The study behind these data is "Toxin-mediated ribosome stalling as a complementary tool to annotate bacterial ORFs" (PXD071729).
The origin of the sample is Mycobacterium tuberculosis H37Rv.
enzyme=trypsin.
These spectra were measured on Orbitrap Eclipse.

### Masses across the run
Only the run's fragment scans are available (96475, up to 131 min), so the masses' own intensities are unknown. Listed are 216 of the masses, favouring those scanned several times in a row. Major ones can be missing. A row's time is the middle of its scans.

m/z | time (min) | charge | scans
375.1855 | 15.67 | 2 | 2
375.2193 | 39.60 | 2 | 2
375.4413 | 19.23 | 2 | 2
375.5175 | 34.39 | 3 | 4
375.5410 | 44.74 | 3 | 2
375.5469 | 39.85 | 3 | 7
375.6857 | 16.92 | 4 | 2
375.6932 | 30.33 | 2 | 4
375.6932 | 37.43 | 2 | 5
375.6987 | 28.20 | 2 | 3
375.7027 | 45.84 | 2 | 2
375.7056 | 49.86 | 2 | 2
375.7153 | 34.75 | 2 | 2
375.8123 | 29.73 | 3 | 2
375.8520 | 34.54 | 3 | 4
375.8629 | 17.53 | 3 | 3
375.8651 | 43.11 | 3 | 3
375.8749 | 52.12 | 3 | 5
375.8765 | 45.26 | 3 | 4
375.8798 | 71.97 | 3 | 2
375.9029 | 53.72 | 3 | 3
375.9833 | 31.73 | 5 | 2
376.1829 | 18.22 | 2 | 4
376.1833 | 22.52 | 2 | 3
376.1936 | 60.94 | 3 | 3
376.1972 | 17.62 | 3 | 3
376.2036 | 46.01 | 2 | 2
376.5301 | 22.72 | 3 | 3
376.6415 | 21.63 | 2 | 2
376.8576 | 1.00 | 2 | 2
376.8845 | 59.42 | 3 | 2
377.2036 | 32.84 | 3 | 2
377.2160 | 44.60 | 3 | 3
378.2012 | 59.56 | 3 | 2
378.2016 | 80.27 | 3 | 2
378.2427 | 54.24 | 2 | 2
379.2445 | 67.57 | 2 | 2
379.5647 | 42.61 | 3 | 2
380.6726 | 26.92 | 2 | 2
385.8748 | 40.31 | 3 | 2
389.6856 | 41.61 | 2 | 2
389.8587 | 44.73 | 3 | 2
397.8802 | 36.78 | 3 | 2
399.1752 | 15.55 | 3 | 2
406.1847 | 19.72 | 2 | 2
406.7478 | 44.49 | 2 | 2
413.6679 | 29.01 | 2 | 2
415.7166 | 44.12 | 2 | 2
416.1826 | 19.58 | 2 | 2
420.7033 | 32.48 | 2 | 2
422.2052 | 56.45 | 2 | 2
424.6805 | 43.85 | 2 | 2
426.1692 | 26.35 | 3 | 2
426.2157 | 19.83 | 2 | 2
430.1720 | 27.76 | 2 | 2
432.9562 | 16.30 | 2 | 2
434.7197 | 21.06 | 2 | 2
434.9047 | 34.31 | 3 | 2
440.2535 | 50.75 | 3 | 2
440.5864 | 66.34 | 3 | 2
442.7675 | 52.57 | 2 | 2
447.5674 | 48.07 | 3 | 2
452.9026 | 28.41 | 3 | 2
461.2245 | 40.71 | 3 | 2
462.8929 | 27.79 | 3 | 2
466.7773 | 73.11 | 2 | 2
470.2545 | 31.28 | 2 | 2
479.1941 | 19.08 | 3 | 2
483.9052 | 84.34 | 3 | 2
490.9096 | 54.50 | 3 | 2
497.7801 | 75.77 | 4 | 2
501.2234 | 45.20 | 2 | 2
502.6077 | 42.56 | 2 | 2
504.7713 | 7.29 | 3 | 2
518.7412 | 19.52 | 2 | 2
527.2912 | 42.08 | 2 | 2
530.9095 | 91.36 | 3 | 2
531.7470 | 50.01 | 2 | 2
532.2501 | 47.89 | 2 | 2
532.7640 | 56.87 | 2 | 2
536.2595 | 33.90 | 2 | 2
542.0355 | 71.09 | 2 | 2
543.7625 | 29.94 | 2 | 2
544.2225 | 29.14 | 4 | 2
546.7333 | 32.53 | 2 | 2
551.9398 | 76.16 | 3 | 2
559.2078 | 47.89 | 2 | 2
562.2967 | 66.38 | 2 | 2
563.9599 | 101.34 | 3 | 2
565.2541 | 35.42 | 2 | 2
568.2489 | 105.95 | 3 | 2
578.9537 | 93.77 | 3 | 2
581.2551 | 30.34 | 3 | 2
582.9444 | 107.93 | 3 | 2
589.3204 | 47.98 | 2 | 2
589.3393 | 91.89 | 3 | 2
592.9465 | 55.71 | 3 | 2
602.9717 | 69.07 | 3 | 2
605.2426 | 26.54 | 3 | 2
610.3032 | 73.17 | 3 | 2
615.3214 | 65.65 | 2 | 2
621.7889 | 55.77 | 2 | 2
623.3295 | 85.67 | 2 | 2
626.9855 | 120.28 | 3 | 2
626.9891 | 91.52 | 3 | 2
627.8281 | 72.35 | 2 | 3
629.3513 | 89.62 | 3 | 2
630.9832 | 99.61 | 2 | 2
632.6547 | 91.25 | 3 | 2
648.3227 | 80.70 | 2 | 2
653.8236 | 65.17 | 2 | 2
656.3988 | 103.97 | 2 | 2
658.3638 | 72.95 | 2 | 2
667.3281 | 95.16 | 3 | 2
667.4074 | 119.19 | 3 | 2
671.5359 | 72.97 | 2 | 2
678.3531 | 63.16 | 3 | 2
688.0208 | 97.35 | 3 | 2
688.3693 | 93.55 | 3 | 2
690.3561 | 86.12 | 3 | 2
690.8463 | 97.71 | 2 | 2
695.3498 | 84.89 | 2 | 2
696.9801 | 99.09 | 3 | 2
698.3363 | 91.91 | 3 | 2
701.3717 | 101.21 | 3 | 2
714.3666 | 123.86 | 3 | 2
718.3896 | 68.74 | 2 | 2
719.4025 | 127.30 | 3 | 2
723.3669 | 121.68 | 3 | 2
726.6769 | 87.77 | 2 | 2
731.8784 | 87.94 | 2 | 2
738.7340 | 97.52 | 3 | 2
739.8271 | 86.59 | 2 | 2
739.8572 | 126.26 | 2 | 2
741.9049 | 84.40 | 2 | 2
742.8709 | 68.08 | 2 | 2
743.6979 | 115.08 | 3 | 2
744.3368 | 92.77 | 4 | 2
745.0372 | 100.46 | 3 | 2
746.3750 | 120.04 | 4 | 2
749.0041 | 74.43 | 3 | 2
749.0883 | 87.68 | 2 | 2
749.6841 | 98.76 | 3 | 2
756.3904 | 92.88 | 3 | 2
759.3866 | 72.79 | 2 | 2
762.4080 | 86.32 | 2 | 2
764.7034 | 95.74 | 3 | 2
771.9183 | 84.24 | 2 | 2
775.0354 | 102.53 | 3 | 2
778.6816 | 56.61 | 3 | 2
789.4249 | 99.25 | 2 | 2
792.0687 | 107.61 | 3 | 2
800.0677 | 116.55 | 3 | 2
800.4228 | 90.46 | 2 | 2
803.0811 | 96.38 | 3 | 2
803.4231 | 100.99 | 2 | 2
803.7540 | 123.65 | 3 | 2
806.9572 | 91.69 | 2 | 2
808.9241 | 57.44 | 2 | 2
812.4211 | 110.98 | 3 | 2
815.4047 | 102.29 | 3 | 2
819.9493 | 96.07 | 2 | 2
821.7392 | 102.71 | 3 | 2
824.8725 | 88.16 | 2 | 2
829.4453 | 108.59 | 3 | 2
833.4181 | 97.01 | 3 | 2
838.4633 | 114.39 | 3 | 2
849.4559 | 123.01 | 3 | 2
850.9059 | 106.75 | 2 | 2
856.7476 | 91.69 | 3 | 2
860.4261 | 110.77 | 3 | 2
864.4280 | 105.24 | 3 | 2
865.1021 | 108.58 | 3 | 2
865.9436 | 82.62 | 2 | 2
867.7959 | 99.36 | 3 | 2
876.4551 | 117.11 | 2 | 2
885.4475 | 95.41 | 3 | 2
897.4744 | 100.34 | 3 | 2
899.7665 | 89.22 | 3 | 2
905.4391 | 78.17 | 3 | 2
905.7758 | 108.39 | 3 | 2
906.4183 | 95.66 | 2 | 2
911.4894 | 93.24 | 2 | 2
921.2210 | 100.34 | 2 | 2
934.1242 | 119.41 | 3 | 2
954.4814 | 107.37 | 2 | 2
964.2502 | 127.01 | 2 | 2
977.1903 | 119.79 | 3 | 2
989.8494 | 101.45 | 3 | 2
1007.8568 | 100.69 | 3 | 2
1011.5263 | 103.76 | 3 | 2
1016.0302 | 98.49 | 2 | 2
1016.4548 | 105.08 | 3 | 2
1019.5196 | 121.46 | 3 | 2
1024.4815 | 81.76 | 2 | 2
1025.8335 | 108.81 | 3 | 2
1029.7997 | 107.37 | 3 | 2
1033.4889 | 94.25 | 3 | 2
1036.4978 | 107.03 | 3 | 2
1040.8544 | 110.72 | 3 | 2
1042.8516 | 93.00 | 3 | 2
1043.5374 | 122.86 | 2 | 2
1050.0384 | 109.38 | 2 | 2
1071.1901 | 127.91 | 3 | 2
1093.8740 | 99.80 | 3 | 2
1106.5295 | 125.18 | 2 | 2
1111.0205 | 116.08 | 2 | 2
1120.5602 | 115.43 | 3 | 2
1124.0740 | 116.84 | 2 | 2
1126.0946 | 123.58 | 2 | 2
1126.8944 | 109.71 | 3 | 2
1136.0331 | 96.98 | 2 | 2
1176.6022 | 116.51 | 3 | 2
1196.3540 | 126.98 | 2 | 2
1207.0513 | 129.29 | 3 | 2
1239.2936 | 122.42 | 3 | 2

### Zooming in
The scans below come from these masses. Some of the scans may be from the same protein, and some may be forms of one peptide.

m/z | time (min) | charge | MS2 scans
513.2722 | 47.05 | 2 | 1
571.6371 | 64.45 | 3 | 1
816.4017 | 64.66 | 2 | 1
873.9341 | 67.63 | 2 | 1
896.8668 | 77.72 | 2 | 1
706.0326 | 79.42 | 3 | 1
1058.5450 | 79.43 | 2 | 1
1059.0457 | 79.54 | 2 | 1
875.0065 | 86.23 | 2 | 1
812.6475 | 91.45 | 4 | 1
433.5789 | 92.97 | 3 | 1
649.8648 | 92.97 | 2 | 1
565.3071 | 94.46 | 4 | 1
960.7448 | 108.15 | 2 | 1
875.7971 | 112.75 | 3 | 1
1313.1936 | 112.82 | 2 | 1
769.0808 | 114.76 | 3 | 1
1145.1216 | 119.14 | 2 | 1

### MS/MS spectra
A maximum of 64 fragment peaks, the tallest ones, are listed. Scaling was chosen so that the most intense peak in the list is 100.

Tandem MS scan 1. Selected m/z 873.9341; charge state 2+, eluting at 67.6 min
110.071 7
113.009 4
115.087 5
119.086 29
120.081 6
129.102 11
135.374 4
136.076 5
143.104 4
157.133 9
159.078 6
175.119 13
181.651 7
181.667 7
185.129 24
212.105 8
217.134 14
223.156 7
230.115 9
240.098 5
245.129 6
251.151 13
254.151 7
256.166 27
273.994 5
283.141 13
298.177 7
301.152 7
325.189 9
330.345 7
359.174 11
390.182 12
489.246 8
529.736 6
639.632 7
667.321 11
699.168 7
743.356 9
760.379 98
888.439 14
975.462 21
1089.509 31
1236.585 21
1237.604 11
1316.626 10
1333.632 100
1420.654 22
Assignments:
| m/z | ion |
|---|---|
| 175.119 | y1 |
| 760.379 | y6 |
| 888.439 | y7 |
| 975.462 | y8 |
| 1089.509 | y9 |
| 1236.585 | y10 |
| 1333.632 | y11 |
| 667.321 | y11++ |
| 1420.654 | y12 |
| 185.129 | b2 |
| 256.166 | b3 |
| 743.356 | y6-NH3 |
| 157.133 | a2 |
| 159.078 | AS internal |
| 212.105 | PN internal |
| 217.134 | PF-CO internal |
| 230.115 | AAS internal |
| 245.129 | PF internal |
| 301.152 | AAAS internal |
| 359.174 | PFN internal |
| 120.081 | imm F |
Sequences that fit:
1. IAAASPFNSQPNC(cam)TLR [99%]
Source protein: Uncharacterized membrane protein Rv3691 (Rv3691, O69659)

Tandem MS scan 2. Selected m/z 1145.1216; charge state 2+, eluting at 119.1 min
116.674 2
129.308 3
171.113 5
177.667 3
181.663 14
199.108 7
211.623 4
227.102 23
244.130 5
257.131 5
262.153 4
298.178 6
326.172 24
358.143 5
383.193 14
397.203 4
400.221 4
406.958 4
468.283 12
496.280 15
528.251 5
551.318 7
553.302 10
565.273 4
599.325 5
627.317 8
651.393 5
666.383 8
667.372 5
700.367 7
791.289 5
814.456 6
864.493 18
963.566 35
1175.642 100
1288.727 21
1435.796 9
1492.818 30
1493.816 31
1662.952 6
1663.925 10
Assignments:
| m/z | ion |
|---|---|
| 262.153 | y2 |
| 864.493 | y8 |
| 963.566 | y9 |
| 1175.642 | y11 |
| 1288.727 | y12 |
| 1435.796 | y13 |
| 1492.818 | y14 |
| 171.113 | b2 |
| 528.251 | b5 |
| 627.317 | b6 |
| 599.325 | a6 |
| 199.108 | PE-CO internal |
| 227.102 | PE internal |
| 326.172 | PEV internal |
| 358.143 | MPE internal |
| 383.193 | PEVG internal |
| 496.280 | PEVGI internal |
| 553.302 | PEVGIG internal |
| 1493.816 | y14 isotope |
Sequences that fit:
1. VAMPEVGIGFIPDVGGVYLLSR [99%]
Source protein: 3-hydroxyisobutyryl-CoA hydrolase (echA9, O53419)

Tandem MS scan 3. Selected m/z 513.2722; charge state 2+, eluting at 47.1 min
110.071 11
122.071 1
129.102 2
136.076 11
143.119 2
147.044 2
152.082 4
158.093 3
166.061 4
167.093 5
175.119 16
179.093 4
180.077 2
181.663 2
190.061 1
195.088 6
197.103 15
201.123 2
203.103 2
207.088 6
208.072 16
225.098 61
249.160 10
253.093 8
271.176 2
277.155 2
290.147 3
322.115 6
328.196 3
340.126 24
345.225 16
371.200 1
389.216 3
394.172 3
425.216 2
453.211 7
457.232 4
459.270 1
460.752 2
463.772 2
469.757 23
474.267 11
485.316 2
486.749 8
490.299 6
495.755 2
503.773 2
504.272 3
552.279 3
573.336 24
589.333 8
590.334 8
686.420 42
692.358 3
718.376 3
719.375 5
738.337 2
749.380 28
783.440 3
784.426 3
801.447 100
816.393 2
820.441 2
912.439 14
Assignments:
| m/z | ion |
|---|---|
| 175.119 | y1 |
| 345.225 | y3 |
| 474.267 | y4 |
| 573.336 | y5 |
| 686.420 | y6 |
| 801.447 | y7 |
| 469.757 | y8++ |
| 225.098 | b2 |
| 340.126 | b3 |
| 453.211 | b4 |
| 552.279 | b5 |
| 738.337 | b7 |
| 158.093 | y1-NH3 |
| 271.176 | y2-NH3 |
| 328.196 | y3-NH3 |
| 783.440 | y7-H2O |
| 784.426 | y7-NH3 |
| 460.752 | y8-H2O++ |
| 207.088 | b2-H2O |
| 322.115 | b3-H2O |
| 197.103 | a2 |
| 425.216 | a4 |
| 504.272 | precursor-H2O++ |
| 253.093 | HD internal |
| 457.232 | DLVE internal |
| 110.071 | imm H |
Sequences that fit:
1. SHDLVEGIR [99%]
Source protein: 3-hydroxyisobutyryl-CoA hydrolase (echA9, O53419)

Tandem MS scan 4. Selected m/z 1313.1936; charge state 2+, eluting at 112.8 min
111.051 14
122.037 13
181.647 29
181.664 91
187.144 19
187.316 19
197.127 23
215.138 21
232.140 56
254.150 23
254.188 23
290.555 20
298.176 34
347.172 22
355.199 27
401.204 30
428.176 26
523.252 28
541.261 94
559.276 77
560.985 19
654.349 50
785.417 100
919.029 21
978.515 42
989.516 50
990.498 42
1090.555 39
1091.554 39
Assignments:
| m/z | ion |
|---|---|
| 232.140 | y2 |
| 347.172 | y3 |
| 785.417 | y7 |
| 989.516 | y9 |
| 1090.555 | y10 |
| 215.138 | b2 |
| 401.204 | b4 |
| 559.276 | b6 |
| 197.127 | b2-H2O |
| 541.261 | b6-H2O |
| 654.349 | b7-H2O |
| 187.144 | a2 |
| 298.176 | PVT internal |
| 1091.554 | y10 isotope |
Sequences that fit:
1. TIADTGIPVTPVEQLTGFPEVLDGR [90%]
Source protein: Bifunctional purine biosynthesis protein PurH (purH, P9WHM7)

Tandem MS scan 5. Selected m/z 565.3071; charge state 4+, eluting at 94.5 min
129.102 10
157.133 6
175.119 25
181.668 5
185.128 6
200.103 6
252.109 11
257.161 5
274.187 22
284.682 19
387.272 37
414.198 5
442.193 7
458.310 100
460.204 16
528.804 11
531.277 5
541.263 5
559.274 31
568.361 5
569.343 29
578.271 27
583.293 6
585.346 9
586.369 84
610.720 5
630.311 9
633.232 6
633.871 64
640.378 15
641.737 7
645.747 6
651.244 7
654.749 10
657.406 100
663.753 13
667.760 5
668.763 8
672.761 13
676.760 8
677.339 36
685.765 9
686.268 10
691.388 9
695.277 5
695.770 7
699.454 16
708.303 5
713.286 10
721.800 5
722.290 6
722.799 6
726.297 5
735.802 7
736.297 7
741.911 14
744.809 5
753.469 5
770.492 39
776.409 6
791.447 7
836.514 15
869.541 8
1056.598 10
Assignments:
| m/z | ion |
|---|---|
| 175.119 | y1 |
| 699.454 | y7 |
| 836.514 | y8 |
| 1056.598 | y10 |
| 528.804 | y10++ |
| 585.346 | y11++ |
| 633.871 | y12++ |
| 691.388 | y13++ |
| 741.911 | y14++ |
| 791.447 | y15++ |
| 252.109 | b2 |
| 578.271 | b6 |
| 677.339 | b7 |
| 776.409 | b8 |
Sequences that fit:
1. NHPSAAVVTDPLGYHGVLAALR [99%]
Source protein: Bifunctional purine biosynthesis protein PurH (purH, P9WHM7)

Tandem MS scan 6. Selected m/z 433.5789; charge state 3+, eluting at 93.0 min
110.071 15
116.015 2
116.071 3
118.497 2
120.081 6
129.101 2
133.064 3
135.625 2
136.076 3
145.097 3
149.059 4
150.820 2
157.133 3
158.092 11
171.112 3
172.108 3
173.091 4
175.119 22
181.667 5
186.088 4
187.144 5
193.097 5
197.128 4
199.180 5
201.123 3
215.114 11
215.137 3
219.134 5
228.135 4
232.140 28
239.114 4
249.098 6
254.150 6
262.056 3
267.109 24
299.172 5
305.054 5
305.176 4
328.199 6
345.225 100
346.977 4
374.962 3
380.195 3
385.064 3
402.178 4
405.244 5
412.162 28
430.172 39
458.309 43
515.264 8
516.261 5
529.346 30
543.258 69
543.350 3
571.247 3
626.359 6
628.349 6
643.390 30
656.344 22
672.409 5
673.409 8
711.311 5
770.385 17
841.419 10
Assignments:
| m/z | ion |
|---|---|
| 175.119 | y1 |
| 232.140 | y2 |
| 345.225 | y3 |
| 458.309 | y4 |
| 529.346 | y5 |
| 643.390 | y6 |
| 267.109 | b2 |
| 430.172 | b3 |
| 543.258 | b4 |
| 656.344 | b5 |
| 770.385 | b6 |
| 841.419 | b7 |
| 158.092 | y1-NH3 |
| 215.114 | y2-NH3 |
| 328.199 | y3-NH3 |
| 626.359 | y6-NH3 |
| 249.098 | b2-H2O |
| 412.162 | b3-H2O |
| 239.114 | a2 |
| 402.178 | a3 |
| 515.264 | a4 |
| 628.349 | a5 |
| 171.112 | IG internal |
| 186.088 | NA internal |
| 228.135 | LN internal |
| 299.172 | LNA internal |
| 110.071 | imm H |
| 136.076 | imm Y |
Sequences that fit:
1. HEYLLNALIGR [99%]
Source protein: 3-hydroxyisobutyryl-CoA hydrolase (echA9, O53419)

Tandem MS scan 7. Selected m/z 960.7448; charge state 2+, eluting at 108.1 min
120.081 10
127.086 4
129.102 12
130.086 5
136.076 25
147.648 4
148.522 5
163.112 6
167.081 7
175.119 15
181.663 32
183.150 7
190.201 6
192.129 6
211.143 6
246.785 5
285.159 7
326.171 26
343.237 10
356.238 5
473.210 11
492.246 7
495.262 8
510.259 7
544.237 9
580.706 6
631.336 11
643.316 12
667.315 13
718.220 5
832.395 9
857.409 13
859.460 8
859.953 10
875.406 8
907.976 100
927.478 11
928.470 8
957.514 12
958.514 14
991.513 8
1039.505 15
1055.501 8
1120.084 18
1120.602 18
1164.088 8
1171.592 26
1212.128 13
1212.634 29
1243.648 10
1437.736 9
Assignments: no assignments
Sequences that fit: unidentified

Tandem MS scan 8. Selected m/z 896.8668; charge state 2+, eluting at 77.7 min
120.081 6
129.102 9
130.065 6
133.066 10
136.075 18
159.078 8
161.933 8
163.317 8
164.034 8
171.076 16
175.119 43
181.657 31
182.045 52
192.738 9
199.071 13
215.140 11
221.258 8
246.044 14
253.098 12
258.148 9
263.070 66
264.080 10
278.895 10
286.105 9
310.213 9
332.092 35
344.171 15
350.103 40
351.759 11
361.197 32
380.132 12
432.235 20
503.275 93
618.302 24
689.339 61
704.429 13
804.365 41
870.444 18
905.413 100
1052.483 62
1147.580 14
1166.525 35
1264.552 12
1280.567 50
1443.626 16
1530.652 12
Assignments:
| m/z | ion |
|---|---|
| 175.119 | y1 |
| 361.197 | y2 |
| 432.235 | y3 |
| 503.275 | y4 |
| 618.302 | y5 |
| 689.339 | y6 |
| 804.365 | y7 |
| 905.413 | y8 |
| 1052.483 | y9 |
| 1166.525 | y10 |
| 1280.567 | y11 |
| 1443.626 | y12 |
| 1530.652 | y13 |
| 263.070 | b2 |
| 350.103 | b3 |
| 344.171 | y2-NH3 |
| 199.071 | b2-CH4SO |
| 286.105 | b3-CH4SO |
| 332.092 | b3-H2O |
| 120.081 | imm F |
| 136.075 | imm Y |
Sequences that fit:
1. DM(ox)SYNNFTDADAAWR [99%]
Source protein: Bifunctional purine biosynthesis protein PurH (purH, P9WHM7)

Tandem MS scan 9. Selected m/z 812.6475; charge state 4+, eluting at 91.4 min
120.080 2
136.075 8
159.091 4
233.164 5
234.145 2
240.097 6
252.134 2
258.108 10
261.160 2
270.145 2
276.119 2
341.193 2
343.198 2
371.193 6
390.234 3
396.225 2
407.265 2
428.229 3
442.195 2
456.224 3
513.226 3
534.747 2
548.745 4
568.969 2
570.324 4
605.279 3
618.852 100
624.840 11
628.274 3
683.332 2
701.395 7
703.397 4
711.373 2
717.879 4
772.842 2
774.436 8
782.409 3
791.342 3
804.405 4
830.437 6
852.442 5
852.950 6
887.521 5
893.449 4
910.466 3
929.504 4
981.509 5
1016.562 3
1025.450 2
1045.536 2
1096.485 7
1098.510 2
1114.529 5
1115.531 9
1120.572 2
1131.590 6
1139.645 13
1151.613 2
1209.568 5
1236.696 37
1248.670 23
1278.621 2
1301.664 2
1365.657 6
Assignments:
| m/z | ion |
|---|---|
| 341.193 | y3 |
| 711.373 | y6 |
| 782.409 | y7 |
| 910.466 | y8 |
| 981.509 | y9 |
| 1151.613 | y11 |
| 1248.670 | y12 |
| 624.840 | y12++ |
| 717.879 | y13++ |
| 852.442 | y16++ |
| 1025.450 | b9 |
| 513.226 | b9++ |
| 1096.485 | b10 |
| 548.745 | b10++ |
| 1209.568 | b11 |
| 605.279 | b11++ |
| 772.842 | b14++ |
| 893.449 | y8-NH3 |
| 252.134 | PTA-H2O internal |
| 270.145 | PTA internal |
| 371.193 | EQL internal |
| 456.224 | PTAW internal |
| 136.075 | imm Y |
| 159.091 | imm W |
| 852.950 | y16++ isotope |
Sequences that fit:
1. YGENPHQQAALYGDPTAWPGLAQAEQLHGK [90%]
Source protein: Bifunctional purine biosynthesis protein PurH (purH, P9WHM7)
Apparently also in the isolation window: FLSM(ox)DEIAAEIGVSK [z=2] - y2 234.145, b2 261.160, y4 390.234, y7 703.397, y8 774.436, y9 887.521, y10 1016.562, y11 1131.590, y12 1278.621, y13 1365.657

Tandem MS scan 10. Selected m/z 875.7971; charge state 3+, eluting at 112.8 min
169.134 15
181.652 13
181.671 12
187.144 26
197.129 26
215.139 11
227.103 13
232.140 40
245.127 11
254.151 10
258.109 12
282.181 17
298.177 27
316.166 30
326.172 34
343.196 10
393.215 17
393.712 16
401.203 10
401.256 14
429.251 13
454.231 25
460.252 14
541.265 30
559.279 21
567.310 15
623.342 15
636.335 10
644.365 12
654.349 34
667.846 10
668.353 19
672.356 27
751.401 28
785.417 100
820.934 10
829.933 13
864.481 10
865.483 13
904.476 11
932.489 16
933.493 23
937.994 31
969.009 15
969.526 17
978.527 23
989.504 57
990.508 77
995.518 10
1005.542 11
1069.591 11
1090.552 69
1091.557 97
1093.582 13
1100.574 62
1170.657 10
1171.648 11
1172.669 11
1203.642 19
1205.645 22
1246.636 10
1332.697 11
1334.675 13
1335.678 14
Same neutral mass as scan 4, at another charge and at about the same time. Shared peaks include that scan's b2, b4, y2, y7, y9 and y10.
Assignments:
| m/z | ion |
|---|---|
| 232.140 | y2 |
| 460.252 | y4 |
| 785.417 | y7 |
| 393.215 | y7++ |
| 932.489 | y8 |
| 989.504 | y9 |
| 1090.552 | y10 |
| 1203.642 | y11 |
| 215.139 | b2 |
| 401.203 | b4 |
| 672.356 | b7 |
| 969.526 | b10 |
| 969.009 | y18-NH3++ |
| 197.129 | b2-H2O |
| 541.265 | b6-H2O |
| 654.349 | b7-H2O |
| 751.401 | b8-H2O |
| 187.144 | a2 |
| 644.365 | a7 |
| 298.177 | PVT internal |
| 326.172 | PVE internal |
| 343.196 | QLT internal |
| 454.231 | PVEQ internal |
| 567.310 | PVEQL internal |
| 623.342 | PVTPVE internal |
Sequences that fit:
1. TIADTGIPVTPVEQLTGFPEVLDGR [99%]
Source protein: Bifunctional purine biosynthesis protein PurH (purH, P9WHM7)

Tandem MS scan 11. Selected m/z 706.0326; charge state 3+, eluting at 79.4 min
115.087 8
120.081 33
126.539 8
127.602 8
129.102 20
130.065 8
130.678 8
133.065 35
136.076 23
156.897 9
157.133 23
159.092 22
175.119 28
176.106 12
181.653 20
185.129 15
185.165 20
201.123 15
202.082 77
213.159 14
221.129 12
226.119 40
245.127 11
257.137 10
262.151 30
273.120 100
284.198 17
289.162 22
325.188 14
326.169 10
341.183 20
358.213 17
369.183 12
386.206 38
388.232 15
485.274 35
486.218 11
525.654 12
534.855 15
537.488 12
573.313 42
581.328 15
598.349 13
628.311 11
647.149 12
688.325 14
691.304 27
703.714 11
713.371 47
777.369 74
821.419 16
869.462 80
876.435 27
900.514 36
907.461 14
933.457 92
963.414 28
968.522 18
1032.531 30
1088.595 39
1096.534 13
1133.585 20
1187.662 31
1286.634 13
Assignments:
| m/z | ion |
|---|---|
| 175.119 | y1 |
| 289.162 | y2 |
| 388.232 | y3 |
| 573.313 | y5 |
| 777.369 | y7 |
| 876.435 | y8 |
| 933.457 | y9 |
| 1032.531 | y10 |
| 1133.585 | y11 |
| 202.082 | b2 |
| 273.120 | b3 |
| 386.206 | b4 |
| 485.274 | b5 |
| 598.349 | b6 |
| 713.371 | y7-CH4SO |
| 869.462 | y9-CH4SO |
| 369.183 | b4-NH3 |
| 581.328 | b6-NH3 |
| 245.127 | a3 |
| 157.133 | AI-CO internal |
| 185.129 | AI internal |
| 185.165 | IV-CO internal |
| 201.123 | TV internal |
| 213.159 | IV internal |
| 284.198 | AIV internal |
Sequences that fit:
1. SNAIVIAADGATVGVGM(ox)GQVNR [99%]
Source protein: Bifunctional purine biosynthesis protein PurH (purH, P9WHM7)

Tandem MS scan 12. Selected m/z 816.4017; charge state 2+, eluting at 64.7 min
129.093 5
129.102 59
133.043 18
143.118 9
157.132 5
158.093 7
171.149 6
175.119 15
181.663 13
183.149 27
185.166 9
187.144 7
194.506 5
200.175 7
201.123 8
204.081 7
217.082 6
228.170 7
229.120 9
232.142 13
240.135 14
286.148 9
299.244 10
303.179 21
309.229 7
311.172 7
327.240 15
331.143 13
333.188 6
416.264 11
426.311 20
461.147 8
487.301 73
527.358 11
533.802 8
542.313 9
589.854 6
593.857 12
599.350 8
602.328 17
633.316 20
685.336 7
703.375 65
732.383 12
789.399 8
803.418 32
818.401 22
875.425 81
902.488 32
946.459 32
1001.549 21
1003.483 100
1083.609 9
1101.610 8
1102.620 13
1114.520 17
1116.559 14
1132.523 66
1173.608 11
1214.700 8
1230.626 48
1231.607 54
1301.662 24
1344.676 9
Assignments:
| m/z | ion |
|---|---|
| 175.119 | y1 |
| 333.188 | y3 |
| 633.316 | y5 |
| 732.383 | y6 |
| 803.418 | y7 |
| 902.488 | y8 |
| 1001.549 | y9 |
| 1116.559 | y10 |
| 1173.608 | y11 |
| 1230.626 | y12 |
| 1301.662 | y13 |
| 331.143 | b3 |
| 158.093 | y1-NH3 |
| 143.118 | a2 |
| 133.043 | imm C(cam) |
Sequences that fit:
1. GLC(cam)AGGDVVAVYHSAR [99%]
Source protein: 3-hydroxyisobutyryl-CoA hydrolase (echA9, O53419)
Apparently also in the isolation window: KVVVTKDETTIVEGAGDTDAIAGR [z=3] - b2 228.170, y2 232.142, y3 303.179, b3 327.240, y4 416.264, b4 426.311, y5 487.301, b5 527.358, y6 602.328, y7 703.375, y8 818.401, y9 875.425, y10 946.459, y11 1003.483, b10 1101.610, y12 1132.523, b11 1214.700, y14 1344.676

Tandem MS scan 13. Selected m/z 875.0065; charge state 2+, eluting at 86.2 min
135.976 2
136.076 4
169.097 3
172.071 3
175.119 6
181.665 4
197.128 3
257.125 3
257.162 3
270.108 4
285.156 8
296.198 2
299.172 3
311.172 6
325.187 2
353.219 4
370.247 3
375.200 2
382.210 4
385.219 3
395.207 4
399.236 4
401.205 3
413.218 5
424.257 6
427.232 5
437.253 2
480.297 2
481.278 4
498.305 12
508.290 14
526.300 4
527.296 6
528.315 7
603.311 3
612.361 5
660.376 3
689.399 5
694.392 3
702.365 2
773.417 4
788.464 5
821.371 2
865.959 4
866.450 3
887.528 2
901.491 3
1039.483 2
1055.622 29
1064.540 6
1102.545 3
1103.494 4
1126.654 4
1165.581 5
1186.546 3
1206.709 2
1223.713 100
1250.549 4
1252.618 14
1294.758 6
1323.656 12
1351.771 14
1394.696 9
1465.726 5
Assignments:
| m/z | ion |
|---|---|
| 175.119 | y1 |
| 689.399 | y6 |
| 788.464 | y7 |
| 887.528 | y8 |
| 1055.622 | y10 |
| 528.315 | y10++ |
| 1126.654 | y11 |
| 1223.713 | y12 |
| 612.361 | y12++ |
| 1294.758 | y13 |
| 1351.771 | y14 |
| 526.300 | b7 |
| 694.392 | b9 |
| 437.253 | b6-H2O |
| 508.290 | b7-H2O |
| 498.305 | a7 |
| 169.097 | AP internal |
| 257.125 | GAGA internal |
Sequences that fit:
1. LGVGAGAPAPAVVTTIAQR [99%]
Source protein: Uncharacterized membrane protein Rv3691 (Rv3691, O69659)
Apparently also in the isolation window: NGLAAASTYQAVIDAER [z=2] - b2 172.071, b3 285.156, y3 375.200, b5 427.232, y5 603.311, y7 773.417, y9 1064.540, y10 1165.581, y11 1252.618, y12 1323.656, y13 1394.696, y14 1465.726

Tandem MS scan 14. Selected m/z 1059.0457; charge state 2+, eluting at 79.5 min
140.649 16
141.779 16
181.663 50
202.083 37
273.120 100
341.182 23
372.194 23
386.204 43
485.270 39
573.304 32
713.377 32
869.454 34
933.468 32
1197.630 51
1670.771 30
Assignments:
| m/z | ion |
|---|---|
| 573.304 | y5 |
| 933.468 | y9 |
| 202.083 | b2 |
| 273.120 | b3 |
| 386.204 | b4 |
| 485.270 | b5 |
| 1197.630 | y13-CH4SO |
Sequences that fit:
1. SNAIVIAADGATVGVGM(ox)GQVNR via the M+1 peak [90%]
Source protein: Bifunctional purine biosynthesis protein PurH (purH, P9WHM7)

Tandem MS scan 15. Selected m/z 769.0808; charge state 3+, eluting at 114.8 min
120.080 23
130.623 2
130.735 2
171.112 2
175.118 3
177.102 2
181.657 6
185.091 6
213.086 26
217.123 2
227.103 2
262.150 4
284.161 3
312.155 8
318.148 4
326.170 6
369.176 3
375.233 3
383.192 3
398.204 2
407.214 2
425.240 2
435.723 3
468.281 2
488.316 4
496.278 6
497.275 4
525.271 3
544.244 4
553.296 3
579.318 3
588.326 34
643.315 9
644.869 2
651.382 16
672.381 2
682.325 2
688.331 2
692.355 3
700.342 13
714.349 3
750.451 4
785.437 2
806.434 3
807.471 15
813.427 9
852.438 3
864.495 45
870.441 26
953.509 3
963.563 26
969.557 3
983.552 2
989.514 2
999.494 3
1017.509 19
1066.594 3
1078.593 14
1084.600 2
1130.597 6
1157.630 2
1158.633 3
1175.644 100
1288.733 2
Relative to scan 2, the neutral mass is about 15.99 Da heavier. The peaks in common include that scan's b2, y2, y8, y9, y11 and y12. Shifted by that mass: that scan's b5 to 544.244, b6 to 643.315.
Assignments:
| m/z | ion |
|---|---|
| 175.118 | y1 |
| 262.150 | y2 |
| 375.233 | y3 |
| 488.316 | y4 |
| 651.382 | y5 |
| 750.451 | y6 |
| 807.471 | y7 |
| 864.495 | y8 |
| 963.563 | y9 |
| 1078.593 | y10 |
| 1175.644 | y11 |
| 588.326 | y11++ |
| 1288.733 | y12 |
| 644.869 | y12++ |
| 171.112 | b2 |
| 318.148 | b3 |
| 544.244 | b5 |
| 643.315 | b6 |
| 700.342 | b7 |
| 813.427 | b8 |
| 870.441 | b9 |
| 1017.509 | b10 |
| 1130.597 | b11 |
| 1157.630 | y11-H2O |
| 1158.633 | y11-NH3 |
| 579.318 | y11-H2O++ |
| 682.325 | b7-H2O |
| 852.438 | b9-H2O |
| 953.509 | b10-CH4SO |
| 999.494 | b10-H2O |
| 1066.594 | b11-CH4SO |
| 989.514 | a10 |
| 185.091 | PD-CO internal |
| 213.086 | PD internal |
| 227.103 | PE internal |
| 312.155 | PDV internal |
| 326.170 | PEV internal |
| 369.176 | PDVG internal |
| 383.192 | PEVG internal |
| 425.240 | IPDV internal |
| 496.278 | PEVGI internal |
| 525.271 | PDVGGV internal |
| 553.296 | PEVGIG internal |
| 120.080 | imm F |
Sequences that fit:
1. VAM(ox)PEVGIGFIPDVGGVYLLSR [99%]
Source protein: 3-hydroxyisobutyryl-CoA hydrolase (echA9, O53419)

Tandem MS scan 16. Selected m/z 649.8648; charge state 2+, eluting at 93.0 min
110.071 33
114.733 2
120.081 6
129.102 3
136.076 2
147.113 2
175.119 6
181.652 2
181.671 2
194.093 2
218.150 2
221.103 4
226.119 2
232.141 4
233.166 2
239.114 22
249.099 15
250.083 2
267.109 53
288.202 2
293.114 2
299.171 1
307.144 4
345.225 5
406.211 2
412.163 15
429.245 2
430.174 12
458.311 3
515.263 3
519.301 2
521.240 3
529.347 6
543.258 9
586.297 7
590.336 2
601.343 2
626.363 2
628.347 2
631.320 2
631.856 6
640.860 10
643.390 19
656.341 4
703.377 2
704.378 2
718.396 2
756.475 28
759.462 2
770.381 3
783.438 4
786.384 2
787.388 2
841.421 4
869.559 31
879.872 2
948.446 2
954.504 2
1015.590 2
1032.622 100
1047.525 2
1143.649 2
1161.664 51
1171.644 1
Same neutral mass as scan 6, in a different charge state and at about the same time. Shared peaks include scan 6's b6, b7, y1, y2, y3, y4, y5 and y6.
Assignments:
| m/z | ion |
|---|---|
| 175.119 | y1 |
| 232.141 | y2 |
| 345.225 | y3 |
| 458.311 | y4 |
| 529.347 | y5 |
| 643.390 | y6 |
| 756.475 | y7 |
| 869.559 | y8 |
| 1032.622 | y9 |
| 1161.664 | y10 |
| 267.109 | b2 |
| 430.174 | b3 |
| 543.258 | b4 |
| 656.341 | b5 |
| 770.381 | b6 |
| 841.421 | b7 |
| 954.504 | b8 |
| 626.363 | y6-NH3 |
| 1015.590 | y9-NH3 |
| 1143.649 | y10-H2O |
| 249.099 | b2-H2O |
| 412.163 | b3-H2O |
| 239.114 | a2 |
| 515.263 | a4 |
| 628.347 | a5 |
| 640.860 | precursor-H2O++ |
| 293.114 | EY internal |
| 299.171 | LNA internal |
| 110.071 | imm H |
| 136.076 | imm Y |
Sequences that fit:
1. HEYLLNALIGR [99%]
Source protein: 3-hydroxyisobutyryl-CoA hydrolase (echA9, O53419)

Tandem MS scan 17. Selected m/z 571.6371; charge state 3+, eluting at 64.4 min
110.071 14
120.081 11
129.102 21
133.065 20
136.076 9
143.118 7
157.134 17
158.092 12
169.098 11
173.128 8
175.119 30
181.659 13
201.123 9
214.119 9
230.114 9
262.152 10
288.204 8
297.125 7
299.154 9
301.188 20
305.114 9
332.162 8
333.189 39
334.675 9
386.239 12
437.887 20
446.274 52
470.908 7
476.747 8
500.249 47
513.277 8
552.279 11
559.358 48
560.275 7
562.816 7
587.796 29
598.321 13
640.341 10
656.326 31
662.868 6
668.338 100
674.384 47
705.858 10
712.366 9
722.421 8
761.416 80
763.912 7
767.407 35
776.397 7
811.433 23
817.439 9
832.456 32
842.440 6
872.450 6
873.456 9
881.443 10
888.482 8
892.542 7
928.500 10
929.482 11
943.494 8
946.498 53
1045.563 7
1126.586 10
Assignments:
| m/z | ion |
|---|---|
| 175.119 | y1 |
| 262.152 | y2 |
| 333.189 | y3 |
| 446.274 | y4 |
| 559.358 | y5 |
| 674.384 | y6 |
| 761.416 | y7 |
| 832.456 | y8 |
| 946.498 | y9 |
| 1045.563 | y10 |
| 500.249 | b5 |
| 299.154 | b6++ |
| 668.338 | b7 |
| 334.675 | b7++ |
| 767.407 | b8 |
| 881.443 | b9 |
| 476.747 | b10++ |
| 158.092 | y1-NH3 |
| 598.321 | y12-H2O++ |
| 120.081 | b2-H2O++ |
| 640.341 | a7 |
| 169.098 | PA internal |
| 214.119 | VN internal |
Sequences that fit:
1. KQGGEPAVNASDLIASR [99%]
Source protein: 3-hydroxyisobutyryl-CoA hydrolase (echA9, O53419)

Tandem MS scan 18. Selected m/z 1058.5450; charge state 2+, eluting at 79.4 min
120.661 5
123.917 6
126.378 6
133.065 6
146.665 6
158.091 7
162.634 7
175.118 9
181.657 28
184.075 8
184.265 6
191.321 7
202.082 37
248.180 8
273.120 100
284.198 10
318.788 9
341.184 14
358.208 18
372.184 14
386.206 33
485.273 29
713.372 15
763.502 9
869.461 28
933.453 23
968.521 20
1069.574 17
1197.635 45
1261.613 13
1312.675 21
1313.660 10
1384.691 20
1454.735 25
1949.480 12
Same neutral mass as scan 11, in a different charge state and at about the same time. Recurring here: that scan's b2, b3, b4, b5, y1 and y9.
Assignments:
| m/z | ion |
|---|---|
| 175.118 | y1 |
| 933.453 | y9 |
| 1261.613 | y13 |
| 202.082 | b2 |
| 273.120 | b3 |
| 386.206 | b4 |
| 485.273 | b5 |
| 158.091 | y1-NH3 |
| 713.372 | y7-CH4SO |
| 869.461 | y9-CH4SO |
| 968.521 | y10-CH4SO |
| 1069.574 | y11-CH4SO |
| 1197.635 | y13-CH4SO |
| 1454.735 | y16-CH4SO |
| 358.208 | a4 |
| 284.198 | AIV internal |
Sequences that fit:
1. SNAIVIAADGATVGVGM(ox)GQVNR [90%]
Source protein: Bifunctional purine biosynthesis protein PurH (purH, P9WHM7)

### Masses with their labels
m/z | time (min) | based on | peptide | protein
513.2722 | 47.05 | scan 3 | SHDLVEGIR | echA9
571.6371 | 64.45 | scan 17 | KQGGEPAVNASDLIASR | echA9
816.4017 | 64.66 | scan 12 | GLC(cam)AGGDVVAVYHSAR | echA9
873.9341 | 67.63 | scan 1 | IAAASPFNSQPNC(cam)TLR | Rv3691
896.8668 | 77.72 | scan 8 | DM(ox)SYNNFTDADAAWR | purH
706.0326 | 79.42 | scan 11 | SNAIVIAADGATVGVGM(ox)GQVNR | purH
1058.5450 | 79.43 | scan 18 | SNAIVIAADGATVGVGM(ox)GQVNR | purH
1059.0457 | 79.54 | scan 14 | SNAIVIAADGATVGVGM(ox)GQVNR via the M+1 peak | purH
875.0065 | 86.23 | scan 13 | LGVGAGAPAPAVVTTIAQR | Rv3691
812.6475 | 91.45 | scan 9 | YGENPHQQAALYGDPTAWPGLAQAEQLHGK | purH
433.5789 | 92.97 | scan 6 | HEYLLNALIGR | echA9
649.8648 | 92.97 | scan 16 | HEYLLNALIGR | echA9
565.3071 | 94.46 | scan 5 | NHPSAAVVTDPLGYHGVLAALR | purH
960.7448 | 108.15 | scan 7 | no label | -
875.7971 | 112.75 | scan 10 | TIADTGIPVTPVEQLTGFPEVLDGR | purH
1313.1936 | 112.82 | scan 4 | TIADTGIPVTPVEQLTGFPEVLDGR | purH
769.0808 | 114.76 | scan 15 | VAM(ox)PEVGIGFIPDVGGVYLLSR | echA9
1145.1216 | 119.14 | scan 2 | VAMPEVGIGFIPDVGGVYLLSR | echA9

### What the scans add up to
- Scans 1 and 13: 2 peptides of Uncharacterized membrane protein Rv3691 (Rv3691, O69659). These scans cover residues 135-150 and 323-341 of its 381 residues.
- Scans 2, 3, 6, 12, 15, 16 and 17: 5 peptides of 3-hydroxyisobutyryl-CoA hydrolase (echA9, O53419). These scans cover residues 63-78, 90-100, 135-156, 245-261 and 299-307 of its 345 residues.
- Scans 4, 5, 8, 9, 10, 11, 14 and 18: 5 peptides of Bifunctional purine biosynthesis protein PurH (purH, P9WHM7). These scans cover residues 46-70, 144-165, 225-269 and 426-447 of its 523 residues.